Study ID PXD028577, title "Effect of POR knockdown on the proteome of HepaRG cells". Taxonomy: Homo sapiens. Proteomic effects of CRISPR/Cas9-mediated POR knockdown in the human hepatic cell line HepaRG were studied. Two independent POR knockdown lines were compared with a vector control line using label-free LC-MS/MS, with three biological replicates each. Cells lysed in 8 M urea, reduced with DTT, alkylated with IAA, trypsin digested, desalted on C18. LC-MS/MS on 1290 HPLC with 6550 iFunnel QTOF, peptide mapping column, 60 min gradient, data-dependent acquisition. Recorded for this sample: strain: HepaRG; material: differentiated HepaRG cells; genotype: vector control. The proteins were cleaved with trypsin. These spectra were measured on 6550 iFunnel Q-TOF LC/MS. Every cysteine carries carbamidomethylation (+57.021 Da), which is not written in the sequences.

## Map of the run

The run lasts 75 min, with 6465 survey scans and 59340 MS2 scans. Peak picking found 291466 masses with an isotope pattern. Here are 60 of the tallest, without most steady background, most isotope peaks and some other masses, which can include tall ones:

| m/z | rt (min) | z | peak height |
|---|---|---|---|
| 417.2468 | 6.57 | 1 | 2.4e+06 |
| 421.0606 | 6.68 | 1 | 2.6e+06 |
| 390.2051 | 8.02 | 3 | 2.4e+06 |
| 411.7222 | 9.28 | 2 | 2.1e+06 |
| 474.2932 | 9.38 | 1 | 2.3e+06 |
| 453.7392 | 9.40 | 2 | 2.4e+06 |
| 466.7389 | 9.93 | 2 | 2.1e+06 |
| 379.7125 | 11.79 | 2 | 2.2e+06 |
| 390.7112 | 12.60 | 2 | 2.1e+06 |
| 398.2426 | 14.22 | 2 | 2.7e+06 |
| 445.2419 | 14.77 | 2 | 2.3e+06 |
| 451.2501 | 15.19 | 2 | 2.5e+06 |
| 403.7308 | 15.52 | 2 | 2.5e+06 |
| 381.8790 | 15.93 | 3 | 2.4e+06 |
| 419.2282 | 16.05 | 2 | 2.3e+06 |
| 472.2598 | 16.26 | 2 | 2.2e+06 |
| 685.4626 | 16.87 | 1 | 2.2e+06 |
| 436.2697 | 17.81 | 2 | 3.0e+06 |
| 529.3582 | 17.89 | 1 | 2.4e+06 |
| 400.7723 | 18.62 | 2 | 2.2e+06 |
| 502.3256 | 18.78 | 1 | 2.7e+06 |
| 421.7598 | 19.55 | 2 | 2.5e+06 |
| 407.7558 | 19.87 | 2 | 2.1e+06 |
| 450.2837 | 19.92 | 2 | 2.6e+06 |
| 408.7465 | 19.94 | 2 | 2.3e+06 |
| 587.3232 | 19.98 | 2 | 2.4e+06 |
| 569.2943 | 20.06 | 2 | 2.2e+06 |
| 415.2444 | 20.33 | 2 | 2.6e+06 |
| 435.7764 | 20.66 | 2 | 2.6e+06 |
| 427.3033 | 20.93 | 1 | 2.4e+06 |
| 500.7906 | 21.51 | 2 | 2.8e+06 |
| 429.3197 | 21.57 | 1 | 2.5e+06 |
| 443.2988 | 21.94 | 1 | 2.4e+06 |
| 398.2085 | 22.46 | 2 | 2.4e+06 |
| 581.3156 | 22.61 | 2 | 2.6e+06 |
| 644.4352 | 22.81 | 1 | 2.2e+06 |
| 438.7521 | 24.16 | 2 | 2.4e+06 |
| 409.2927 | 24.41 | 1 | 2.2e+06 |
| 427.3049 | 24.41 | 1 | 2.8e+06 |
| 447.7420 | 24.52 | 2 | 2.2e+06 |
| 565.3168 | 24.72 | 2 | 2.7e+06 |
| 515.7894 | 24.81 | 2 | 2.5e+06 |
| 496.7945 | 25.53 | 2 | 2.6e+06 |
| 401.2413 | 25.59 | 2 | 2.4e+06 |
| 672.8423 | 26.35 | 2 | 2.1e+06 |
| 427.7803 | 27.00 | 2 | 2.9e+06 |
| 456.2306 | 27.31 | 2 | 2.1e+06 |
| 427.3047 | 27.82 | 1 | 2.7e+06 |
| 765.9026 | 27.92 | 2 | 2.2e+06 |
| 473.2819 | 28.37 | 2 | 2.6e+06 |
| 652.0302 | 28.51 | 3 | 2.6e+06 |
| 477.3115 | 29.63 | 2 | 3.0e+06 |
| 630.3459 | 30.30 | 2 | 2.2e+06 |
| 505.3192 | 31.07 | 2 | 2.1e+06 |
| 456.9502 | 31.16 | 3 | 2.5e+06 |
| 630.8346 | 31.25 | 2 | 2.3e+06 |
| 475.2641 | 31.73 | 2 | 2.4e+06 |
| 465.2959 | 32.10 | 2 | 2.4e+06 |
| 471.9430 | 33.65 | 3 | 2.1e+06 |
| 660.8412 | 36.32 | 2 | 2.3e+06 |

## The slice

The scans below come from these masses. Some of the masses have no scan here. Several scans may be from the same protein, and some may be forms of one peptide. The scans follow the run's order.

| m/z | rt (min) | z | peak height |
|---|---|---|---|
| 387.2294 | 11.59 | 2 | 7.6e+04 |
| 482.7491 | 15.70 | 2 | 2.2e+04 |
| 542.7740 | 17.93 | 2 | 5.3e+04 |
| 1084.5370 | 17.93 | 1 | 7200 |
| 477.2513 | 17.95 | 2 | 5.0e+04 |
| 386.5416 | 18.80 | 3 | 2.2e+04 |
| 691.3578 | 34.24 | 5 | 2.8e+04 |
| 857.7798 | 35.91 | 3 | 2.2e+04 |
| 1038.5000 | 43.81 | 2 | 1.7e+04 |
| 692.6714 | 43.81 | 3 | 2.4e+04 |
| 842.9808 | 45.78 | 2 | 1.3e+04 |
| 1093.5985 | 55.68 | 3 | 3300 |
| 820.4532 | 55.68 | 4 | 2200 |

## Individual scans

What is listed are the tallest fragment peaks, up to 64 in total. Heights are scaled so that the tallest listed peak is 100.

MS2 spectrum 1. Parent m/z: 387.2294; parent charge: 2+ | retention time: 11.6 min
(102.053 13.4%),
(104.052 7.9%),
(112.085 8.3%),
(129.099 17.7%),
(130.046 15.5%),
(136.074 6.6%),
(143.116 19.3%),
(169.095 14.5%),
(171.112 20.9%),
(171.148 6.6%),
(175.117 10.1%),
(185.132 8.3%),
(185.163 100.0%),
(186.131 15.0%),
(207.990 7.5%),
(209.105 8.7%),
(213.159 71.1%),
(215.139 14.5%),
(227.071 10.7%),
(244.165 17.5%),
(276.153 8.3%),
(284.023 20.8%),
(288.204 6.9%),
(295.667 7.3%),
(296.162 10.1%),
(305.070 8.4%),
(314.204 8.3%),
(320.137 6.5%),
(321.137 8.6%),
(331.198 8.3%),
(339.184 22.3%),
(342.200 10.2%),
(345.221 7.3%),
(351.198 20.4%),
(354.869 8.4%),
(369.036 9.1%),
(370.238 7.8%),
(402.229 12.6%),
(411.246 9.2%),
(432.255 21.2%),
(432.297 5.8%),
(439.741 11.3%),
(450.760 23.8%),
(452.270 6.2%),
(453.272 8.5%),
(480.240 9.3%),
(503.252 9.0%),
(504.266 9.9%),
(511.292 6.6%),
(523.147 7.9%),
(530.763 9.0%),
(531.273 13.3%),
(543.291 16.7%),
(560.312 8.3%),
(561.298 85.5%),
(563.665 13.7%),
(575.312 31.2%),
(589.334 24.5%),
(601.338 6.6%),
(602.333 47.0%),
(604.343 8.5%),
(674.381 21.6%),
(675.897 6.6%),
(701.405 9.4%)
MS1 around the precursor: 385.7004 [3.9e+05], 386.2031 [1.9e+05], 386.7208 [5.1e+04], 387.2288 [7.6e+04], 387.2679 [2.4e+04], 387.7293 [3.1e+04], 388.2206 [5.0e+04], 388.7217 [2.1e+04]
Sequences that fit:
1) VLESVAR (prob. 0.90)
Peak labels: 185.163: a2, 561.298: y5, 213.159: b2, 674.381: y6, 432.255: y4, 543.291: y5-H2O, 342.200: b3, 175.117: y1, 314.204: a3, 112.085: imm. R-NH3, 345.221: y3

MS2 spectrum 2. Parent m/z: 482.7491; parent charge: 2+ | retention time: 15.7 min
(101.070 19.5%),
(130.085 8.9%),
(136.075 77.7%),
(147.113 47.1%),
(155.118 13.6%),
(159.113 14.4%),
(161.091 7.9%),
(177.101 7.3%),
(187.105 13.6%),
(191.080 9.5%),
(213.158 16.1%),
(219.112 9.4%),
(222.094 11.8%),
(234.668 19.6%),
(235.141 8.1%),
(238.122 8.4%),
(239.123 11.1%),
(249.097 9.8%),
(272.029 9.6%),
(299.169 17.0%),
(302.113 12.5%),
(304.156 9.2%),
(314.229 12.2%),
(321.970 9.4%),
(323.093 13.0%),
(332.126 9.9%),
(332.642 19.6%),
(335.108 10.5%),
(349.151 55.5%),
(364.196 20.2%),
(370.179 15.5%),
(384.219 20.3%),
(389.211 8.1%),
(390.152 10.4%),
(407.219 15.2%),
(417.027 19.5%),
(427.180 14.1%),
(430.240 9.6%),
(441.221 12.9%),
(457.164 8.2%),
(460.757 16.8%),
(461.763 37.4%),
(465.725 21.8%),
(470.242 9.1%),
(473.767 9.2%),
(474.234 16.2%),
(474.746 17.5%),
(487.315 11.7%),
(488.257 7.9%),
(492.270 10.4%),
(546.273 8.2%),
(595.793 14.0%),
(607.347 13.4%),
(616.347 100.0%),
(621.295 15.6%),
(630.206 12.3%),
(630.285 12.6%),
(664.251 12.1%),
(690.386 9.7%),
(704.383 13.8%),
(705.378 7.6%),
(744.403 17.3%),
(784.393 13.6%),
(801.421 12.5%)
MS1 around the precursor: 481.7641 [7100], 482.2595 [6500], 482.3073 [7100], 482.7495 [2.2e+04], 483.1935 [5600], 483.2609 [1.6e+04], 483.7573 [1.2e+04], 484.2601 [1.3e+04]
Sequences that fit:
1) YGQPIQMK (prob. 0.95)
Peak labels: 616.347: y5, 136.075: imm. Y, 349.151: b3, 147.113: y1, 364.196: y6-NH3++, 101.070: imm. Q, 744.403: y6, 474.234: prec-NH3++, 784.393: y7-NH3, 801.421: y7, 332.126: b3-NH3, 470.242: int PIQM, 130.085: y1-NH3

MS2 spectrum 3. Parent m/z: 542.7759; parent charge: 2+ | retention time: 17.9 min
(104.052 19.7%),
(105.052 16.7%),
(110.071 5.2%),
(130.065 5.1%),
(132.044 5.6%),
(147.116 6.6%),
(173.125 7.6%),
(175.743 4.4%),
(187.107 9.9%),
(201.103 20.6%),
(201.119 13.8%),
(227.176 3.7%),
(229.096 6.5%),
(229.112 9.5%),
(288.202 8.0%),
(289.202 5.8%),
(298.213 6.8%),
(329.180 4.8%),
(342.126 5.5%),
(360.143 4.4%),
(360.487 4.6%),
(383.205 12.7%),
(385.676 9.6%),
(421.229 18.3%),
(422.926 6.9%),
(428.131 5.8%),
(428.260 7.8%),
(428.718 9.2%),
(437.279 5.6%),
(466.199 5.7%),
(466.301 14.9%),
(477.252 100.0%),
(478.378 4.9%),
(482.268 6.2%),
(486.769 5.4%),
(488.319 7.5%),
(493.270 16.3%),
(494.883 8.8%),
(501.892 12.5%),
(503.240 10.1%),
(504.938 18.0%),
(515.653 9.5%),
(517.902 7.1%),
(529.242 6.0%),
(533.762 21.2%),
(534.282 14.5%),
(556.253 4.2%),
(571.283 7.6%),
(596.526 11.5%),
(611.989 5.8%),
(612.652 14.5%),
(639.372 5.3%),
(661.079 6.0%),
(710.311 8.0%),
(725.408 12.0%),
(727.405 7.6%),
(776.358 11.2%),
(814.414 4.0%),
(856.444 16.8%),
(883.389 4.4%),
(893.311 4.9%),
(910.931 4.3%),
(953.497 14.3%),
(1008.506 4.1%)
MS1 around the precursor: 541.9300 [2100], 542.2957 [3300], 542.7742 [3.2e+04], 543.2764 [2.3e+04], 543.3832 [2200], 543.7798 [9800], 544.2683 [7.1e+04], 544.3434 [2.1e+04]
Sequences that fit:
1) MPMSNVHLR (prob. 0.98)
Peak labels: 477.252: y8++, 533.762: prec-H2O++, 201.103: a2, 104.052: imm. M, 856.444: y7, 953.497: y8, 725.408: y6, 288.202: y2, 529.242: int PMSNV, 342.126: b3-H2O, 110.071: imm. H, 360.143: b3

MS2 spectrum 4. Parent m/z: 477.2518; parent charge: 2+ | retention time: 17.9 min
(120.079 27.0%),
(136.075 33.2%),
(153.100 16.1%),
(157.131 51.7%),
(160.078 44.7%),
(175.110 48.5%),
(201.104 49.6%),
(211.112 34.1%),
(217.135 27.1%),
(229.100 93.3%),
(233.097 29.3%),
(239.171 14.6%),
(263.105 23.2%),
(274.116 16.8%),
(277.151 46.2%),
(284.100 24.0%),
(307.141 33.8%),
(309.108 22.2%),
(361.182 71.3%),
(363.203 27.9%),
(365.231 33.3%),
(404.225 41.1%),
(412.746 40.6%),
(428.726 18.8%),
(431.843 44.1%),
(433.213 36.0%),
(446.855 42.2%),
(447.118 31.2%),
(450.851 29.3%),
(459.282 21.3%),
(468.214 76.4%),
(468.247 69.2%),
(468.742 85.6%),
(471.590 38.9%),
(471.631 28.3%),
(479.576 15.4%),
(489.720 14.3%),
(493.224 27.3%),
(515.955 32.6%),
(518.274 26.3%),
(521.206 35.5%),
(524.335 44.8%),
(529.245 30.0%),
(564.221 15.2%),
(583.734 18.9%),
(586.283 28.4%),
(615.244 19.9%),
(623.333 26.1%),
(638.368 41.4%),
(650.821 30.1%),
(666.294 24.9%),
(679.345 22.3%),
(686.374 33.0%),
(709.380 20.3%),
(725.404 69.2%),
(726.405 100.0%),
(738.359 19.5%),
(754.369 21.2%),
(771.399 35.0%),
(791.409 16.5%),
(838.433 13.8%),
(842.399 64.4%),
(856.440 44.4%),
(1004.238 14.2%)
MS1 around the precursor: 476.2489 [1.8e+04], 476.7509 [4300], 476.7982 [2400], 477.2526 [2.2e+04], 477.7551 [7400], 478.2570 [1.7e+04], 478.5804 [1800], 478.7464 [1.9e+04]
Compared with scan 3, the neutral mass is about 131.05 Da lighter. Shared peaks include scan 3's y6 and y7. Moved by the same mass: scan 3's b3 to 229.100 (b2 here).
Sequences that fit:
1) PMSNVHLR (prob. 0.99)
Peak labels: 229.100: b2, 468.742: prec-NH3++, 725.404: y6, 468.247: prec-H2O++, 201.104: a2, 524.335: y4, 856.440: y7, 638.368: y5, 529.245: b5, 363.203: y6++, 666.294: b6, 428.726: y7++, 838.433: y7-H2O

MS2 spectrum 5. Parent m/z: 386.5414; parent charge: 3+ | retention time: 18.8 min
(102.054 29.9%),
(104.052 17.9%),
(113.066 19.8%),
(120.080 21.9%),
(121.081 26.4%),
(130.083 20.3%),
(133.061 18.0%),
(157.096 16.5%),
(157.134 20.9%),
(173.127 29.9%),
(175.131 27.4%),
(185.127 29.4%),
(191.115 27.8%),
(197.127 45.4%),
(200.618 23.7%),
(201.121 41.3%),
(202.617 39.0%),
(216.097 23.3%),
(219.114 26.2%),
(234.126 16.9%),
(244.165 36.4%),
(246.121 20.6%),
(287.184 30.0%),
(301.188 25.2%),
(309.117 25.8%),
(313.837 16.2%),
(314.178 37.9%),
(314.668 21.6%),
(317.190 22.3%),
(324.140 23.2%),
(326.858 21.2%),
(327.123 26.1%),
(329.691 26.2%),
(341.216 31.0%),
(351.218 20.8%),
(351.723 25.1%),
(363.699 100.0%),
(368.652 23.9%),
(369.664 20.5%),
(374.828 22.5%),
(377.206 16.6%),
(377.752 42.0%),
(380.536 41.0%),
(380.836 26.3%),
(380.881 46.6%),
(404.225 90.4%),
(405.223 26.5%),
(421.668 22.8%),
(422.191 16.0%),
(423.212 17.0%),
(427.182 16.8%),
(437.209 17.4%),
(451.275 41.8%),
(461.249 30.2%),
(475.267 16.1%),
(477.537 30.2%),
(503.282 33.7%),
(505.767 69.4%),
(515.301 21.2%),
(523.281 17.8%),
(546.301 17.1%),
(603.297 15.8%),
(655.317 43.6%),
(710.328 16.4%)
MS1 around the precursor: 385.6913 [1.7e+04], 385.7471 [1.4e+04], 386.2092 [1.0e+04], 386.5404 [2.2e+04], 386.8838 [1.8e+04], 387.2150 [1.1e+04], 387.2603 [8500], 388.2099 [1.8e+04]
Sequences that fit:
1) FAIHDAVSAAR (prob. 0.90)
Peak labels: 404.225: y4, 505.767: y10++, 655.317: b6, 380.536: prec-H2O+++, 202.617: y4++, 461.249: y9-H2O++, 191.115: a2, 219.114: b2, 317.190: y3, 120.080: imm. F, 313.837: y9+++

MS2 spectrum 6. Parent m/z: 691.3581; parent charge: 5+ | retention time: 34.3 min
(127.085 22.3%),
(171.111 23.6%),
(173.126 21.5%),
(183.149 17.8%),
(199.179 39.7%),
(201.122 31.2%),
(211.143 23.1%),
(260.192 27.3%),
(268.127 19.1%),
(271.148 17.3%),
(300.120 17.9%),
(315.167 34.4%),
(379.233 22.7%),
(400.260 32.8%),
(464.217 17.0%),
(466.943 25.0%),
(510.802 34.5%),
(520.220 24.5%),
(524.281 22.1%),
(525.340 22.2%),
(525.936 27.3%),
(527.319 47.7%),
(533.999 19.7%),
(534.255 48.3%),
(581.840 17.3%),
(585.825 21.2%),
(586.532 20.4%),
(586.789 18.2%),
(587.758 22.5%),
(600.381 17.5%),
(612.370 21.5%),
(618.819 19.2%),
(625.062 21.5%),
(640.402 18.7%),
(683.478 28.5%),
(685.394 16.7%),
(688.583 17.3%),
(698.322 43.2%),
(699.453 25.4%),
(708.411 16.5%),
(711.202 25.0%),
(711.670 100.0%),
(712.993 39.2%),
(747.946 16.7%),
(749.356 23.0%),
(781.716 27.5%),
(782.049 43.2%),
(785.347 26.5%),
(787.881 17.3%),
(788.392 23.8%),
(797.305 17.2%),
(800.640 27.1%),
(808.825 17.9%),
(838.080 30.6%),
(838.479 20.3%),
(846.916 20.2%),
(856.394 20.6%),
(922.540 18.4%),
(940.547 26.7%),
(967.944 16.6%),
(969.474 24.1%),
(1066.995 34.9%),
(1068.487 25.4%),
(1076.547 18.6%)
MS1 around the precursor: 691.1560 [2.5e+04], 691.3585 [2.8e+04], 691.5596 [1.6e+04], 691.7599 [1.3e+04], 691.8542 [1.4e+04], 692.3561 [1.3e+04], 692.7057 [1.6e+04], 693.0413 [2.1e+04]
Sequences that fit:
1) VTGIQLLNTPAPLPTSCNPSDMSHGYVTVKPR isolated at M+2 (prob. 0.90)
Peak labels: 711.670: y19+++, 782.049: y21+++ 13C, 1066.995: y19++, 400.260: y3, 201.122: b2, 781.716: y21+++, 940.547: b9, 699.453: y6, 749.356: y20+++, 379.233: int PAPL, 173.126: a2, 612.370: b6, 922.540: b9-H2O, 300.120: int PSD, 600.381: y5, 967.944: y17++

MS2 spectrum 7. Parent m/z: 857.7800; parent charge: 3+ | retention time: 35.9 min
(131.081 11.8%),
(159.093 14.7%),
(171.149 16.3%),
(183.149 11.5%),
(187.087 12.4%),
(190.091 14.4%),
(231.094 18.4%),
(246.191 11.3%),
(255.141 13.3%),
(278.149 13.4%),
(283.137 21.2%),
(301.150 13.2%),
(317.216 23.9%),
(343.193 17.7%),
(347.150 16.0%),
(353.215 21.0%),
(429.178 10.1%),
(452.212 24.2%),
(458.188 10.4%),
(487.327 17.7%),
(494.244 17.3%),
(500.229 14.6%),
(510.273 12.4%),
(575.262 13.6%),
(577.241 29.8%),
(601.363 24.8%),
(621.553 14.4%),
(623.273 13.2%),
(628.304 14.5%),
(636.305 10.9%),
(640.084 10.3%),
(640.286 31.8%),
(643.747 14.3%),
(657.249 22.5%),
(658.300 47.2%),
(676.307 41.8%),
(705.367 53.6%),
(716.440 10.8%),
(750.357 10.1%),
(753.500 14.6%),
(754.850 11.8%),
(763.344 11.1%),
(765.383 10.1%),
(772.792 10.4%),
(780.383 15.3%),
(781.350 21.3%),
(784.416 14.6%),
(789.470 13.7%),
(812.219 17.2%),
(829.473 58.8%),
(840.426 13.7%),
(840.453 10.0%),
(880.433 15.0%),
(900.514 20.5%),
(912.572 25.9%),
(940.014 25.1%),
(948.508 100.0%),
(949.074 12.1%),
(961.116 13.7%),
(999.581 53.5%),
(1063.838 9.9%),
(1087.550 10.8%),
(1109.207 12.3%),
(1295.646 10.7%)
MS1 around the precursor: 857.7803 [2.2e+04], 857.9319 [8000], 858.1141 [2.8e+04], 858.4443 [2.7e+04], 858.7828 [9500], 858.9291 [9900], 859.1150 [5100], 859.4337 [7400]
Sequences that fit:
1) GTSTETVPNANISGGSVVADLNGLAVK (prob. 0.90)
Peak labels: 948.508: y20++, 829.473: y8, 999.581: y10, 658.300: b7-H2O, 676.307: b7, 577.241: b6, 940.014: y20-NH3++, 601.363: y6, 317.216: y3, 283.137: int PNA, 900.514: y9, 343.193: int GSVV, 487.327: y5, 347.150: b4, 301.150: int GGSV, 131.081: a2, 458.188: b5-H2O

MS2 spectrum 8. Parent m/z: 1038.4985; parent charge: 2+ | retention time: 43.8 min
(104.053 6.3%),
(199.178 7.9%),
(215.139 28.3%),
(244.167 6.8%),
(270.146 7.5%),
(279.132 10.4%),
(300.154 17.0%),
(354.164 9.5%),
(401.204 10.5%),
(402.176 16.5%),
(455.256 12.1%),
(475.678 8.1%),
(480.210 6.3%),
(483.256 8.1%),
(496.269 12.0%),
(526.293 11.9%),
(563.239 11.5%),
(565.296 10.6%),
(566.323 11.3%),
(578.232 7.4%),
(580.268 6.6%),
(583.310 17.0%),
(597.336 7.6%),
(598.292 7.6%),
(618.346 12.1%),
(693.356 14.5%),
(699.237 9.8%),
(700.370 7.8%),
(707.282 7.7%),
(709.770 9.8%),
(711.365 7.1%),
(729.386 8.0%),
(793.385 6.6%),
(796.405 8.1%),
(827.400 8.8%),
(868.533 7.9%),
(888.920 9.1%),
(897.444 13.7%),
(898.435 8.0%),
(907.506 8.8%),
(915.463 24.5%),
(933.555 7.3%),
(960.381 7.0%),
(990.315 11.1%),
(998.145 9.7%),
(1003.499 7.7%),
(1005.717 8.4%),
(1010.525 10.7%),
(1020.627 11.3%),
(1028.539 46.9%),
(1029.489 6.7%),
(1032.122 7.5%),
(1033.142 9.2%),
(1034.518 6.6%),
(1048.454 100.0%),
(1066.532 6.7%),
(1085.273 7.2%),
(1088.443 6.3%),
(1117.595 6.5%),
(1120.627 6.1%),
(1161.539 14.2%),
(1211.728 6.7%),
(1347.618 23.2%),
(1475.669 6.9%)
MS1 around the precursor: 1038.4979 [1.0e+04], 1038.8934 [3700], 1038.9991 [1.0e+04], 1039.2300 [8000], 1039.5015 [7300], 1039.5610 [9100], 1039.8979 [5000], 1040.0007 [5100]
Sequences that fit:
1) GEITLSQWIPLMEENCR (prob. 0.99)
Peak labels: 1048.454: y8, 1028.539: b9, 215.139: int IT, 915.463: b8, 1347.618: y10, 583.310: b6-H2O, 300.154: b3, 402.176: int SQW, 1161.539: y9, 897.444: b8-H2O, 496.269: b5-H2O, 1010.525: b9-H2O, 401.204: b4, 888.920: y14++, 729.386: b7, 898.435: b8-NH3, 707.282: y5, 578.232: y4, 711.365: b7-H2O, 1475.669: y11, 1029.489: prec-H2O++, 104.053: imm. M

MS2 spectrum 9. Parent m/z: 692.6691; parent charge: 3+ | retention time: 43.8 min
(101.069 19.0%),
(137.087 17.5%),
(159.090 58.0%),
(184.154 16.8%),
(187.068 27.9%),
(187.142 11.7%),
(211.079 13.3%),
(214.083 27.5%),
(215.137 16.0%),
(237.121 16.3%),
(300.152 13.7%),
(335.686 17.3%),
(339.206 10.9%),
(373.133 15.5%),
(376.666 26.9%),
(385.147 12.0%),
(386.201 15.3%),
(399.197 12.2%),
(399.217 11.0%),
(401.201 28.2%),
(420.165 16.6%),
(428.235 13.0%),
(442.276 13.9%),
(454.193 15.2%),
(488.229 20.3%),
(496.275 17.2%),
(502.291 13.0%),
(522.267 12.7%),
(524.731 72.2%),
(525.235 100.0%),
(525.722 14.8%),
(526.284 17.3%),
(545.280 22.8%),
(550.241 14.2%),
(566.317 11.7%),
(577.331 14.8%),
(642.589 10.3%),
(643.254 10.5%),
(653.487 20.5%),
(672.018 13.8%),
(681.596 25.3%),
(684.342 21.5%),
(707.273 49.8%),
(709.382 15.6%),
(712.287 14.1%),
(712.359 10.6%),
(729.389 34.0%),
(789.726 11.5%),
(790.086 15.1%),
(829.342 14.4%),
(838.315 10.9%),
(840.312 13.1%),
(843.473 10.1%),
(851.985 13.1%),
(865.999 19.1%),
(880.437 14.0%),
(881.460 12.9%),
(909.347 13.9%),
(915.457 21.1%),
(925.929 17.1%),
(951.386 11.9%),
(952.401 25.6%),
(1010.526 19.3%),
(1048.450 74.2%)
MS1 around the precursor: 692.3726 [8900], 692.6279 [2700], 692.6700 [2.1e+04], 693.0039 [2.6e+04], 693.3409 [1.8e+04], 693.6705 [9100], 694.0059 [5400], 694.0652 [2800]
Same neutral mass as scan 8, at another charge and at about the same time. Recurring here: that scan's b3, b4, b7, b8, y5 and y8.
Sequences that fit:
1) GEITLSQWIPLMEENCR (prob. 0.99)
Peak labels: 1048.450: y8, 524.731: y8++, 159.090: imm. W, 707.273: y5, 729.389: b7, 401.201: b4, 187.068: b2, 915.457: b8, 1010.526: b9-H2O, 496.275: b5-H2O, 373.133: int EEN, 300.152: b3, 951.386: y7, 838.315: y6, 712.359: b7-NH3

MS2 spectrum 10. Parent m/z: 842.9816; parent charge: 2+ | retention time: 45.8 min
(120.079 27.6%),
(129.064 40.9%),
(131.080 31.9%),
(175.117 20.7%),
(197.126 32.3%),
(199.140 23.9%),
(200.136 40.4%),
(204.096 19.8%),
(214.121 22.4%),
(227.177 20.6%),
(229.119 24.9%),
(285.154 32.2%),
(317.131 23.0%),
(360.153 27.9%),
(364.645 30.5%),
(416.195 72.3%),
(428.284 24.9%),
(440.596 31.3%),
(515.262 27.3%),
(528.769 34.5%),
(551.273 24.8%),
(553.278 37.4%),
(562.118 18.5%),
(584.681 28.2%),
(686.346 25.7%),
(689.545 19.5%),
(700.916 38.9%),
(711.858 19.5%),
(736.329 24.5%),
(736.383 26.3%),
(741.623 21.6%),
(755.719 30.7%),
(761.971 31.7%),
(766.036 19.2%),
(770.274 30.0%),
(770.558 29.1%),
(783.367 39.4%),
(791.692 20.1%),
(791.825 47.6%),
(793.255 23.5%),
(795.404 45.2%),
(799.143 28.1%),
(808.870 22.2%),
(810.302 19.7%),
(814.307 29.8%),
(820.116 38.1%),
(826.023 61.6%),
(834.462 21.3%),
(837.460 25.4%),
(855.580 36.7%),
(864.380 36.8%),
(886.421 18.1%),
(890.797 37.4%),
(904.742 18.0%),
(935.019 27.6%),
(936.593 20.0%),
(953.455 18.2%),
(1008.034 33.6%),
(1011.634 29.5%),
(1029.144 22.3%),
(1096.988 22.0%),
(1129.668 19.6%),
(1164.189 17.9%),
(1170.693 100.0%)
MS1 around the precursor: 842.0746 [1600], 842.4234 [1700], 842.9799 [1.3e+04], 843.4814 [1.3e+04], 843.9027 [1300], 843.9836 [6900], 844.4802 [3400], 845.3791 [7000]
Sequences that fit: no reliable match

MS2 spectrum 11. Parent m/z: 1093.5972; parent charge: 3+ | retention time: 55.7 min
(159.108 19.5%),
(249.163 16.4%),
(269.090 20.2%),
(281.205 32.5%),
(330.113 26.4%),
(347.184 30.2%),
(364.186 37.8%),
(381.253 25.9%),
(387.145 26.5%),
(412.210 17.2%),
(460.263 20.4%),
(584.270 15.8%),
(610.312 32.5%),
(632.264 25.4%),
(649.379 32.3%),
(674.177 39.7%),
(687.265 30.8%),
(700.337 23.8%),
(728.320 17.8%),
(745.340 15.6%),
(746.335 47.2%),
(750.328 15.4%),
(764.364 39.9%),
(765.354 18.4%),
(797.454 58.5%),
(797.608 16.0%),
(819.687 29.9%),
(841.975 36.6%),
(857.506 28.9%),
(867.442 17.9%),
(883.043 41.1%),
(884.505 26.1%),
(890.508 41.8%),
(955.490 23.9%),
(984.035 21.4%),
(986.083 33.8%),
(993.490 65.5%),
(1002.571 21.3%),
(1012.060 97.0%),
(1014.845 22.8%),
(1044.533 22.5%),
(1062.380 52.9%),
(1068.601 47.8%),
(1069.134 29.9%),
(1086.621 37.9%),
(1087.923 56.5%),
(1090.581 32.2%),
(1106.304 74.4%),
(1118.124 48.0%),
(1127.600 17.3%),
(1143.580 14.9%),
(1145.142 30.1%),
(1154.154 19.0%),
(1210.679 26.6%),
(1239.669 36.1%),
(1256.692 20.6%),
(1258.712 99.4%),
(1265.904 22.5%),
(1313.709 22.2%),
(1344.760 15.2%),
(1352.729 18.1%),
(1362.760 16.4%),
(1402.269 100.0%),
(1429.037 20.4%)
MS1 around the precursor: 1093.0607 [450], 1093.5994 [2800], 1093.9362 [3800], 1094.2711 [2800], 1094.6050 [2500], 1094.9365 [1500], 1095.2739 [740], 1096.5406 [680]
Sequences that fit:
1) YLSLDGNPLAVIGPGAFAGLGGLTHLSLASLQR (prob. 0.60)
Peak labels: 1258.712: y26++, 1012.060: y21++, 797.454: y16++, 1087.923: prec-NH3+++, 1118.124: y23++, 1068.601: y22++, 746.335: b7-NH3, 364.186: b3, 1239.669: b12-NH3, 1145.142: y24-NH3++, 955.490: b9-H2O, 1044.533: b10, 1313.709: b13, 1256.692: b12, 249.163: a2, 745.340: b7-H2O

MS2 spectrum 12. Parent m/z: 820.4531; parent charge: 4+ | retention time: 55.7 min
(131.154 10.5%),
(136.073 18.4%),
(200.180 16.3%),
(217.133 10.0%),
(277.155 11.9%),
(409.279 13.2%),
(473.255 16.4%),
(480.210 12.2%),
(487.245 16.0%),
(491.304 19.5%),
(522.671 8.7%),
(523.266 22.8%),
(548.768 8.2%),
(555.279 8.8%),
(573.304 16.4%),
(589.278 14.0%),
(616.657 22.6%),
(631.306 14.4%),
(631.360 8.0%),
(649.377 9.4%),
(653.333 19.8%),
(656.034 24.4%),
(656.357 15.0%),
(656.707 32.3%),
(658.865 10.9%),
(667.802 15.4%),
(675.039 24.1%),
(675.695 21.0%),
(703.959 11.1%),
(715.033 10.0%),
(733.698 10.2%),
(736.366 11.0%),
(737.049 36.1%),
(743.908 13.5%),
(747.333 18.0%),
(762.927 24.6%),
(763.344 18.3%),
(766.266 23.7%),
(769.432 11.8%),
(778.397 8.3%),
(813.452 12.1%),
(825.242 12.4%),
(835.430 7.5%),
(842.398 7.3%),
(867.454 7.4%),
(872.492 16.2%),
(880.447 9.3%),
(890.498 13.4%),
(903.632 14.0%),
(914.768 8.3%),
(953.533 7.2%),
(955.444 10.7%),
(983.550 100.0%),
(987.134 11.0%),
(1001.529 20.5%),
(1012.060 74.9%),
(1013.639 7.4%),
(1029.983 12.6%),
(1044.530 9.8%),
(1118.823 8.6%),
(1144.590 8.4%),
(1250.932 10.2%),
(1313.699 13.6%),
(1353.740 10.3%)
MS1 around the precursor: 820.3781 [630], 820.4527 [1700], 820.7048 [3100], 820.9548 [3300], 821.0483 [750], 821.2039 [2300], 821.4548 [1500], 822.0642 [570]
Sequences that fit:
1) YLSLDGNPLAVIGPGAFAGLGGLTHLSLASLQR (prob. 0.60)
Peak labels: 983.550: y20++, 1012.060: y21++, 656.034: y20+++, 675.039: y21+++, 631.306: b6-H2O, 1313.699: b13, 277.155: b2, 769.432: y24+++, 1044.530: b10, 842.398: b8-H2O

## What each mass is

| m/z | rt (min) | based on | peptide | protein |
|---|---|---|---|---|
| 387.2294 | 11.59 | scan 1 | VLESVAR | CISD2 |
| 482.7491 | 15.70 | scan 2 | YGQPIQMK | HSPA4L |
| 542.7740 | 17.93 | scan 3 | MPMSNVHLR | AOX1 |
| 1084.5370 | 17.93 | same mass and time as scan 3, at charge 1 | MPMSNVHLR | AOX1 |
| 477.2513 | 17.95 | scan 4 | PMSNVHLR | AOX1 |
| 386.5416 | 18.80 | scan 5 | FAIHDAVSAAR | AOX1 |
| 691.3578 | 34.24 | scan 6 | VTGIQLLNTPAPLPTSCNPSDMSHGYVTVKPR isolated at M+2 | EPHX2 |
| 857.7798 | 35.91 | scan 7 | GTSTETVPNANISGGSVVADLNGLAVK | AOX1 |
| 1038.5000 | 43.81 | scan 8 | GEITLSQWIPLMEENCR | EPHX2 |
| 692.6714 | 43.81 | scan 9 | GEITLSQWIPLMEENCR | EPHX2 |
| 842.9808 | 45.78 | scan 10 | unknown | - |
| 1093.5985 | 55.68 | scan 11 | YLSLDGNPLAVIGPGAFAGLGGLTHLSLASLQR (uncertain) | TSKU, if the peptide is right |
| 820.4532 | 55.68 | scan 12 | YLSLDGNPLAVIGPGAFAGLGGLTHLSLASLQR (uncertain) | TSKU, if the peptide is right |

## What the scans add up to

- Scans 3, 4, 5 and 7: 4 peptides of Aldehyde oxidase (AOX1, Q06278). These scans cover residues 1065-1100 and 1281-1291 of its 1338 residues.
- Scans 6, 8 and 9: 2 peptides of Bifunctional epoxide hydrolase 2 (EPHX2, P34913). These scans cover residues 56-72 and 216-247 of its 555 residues.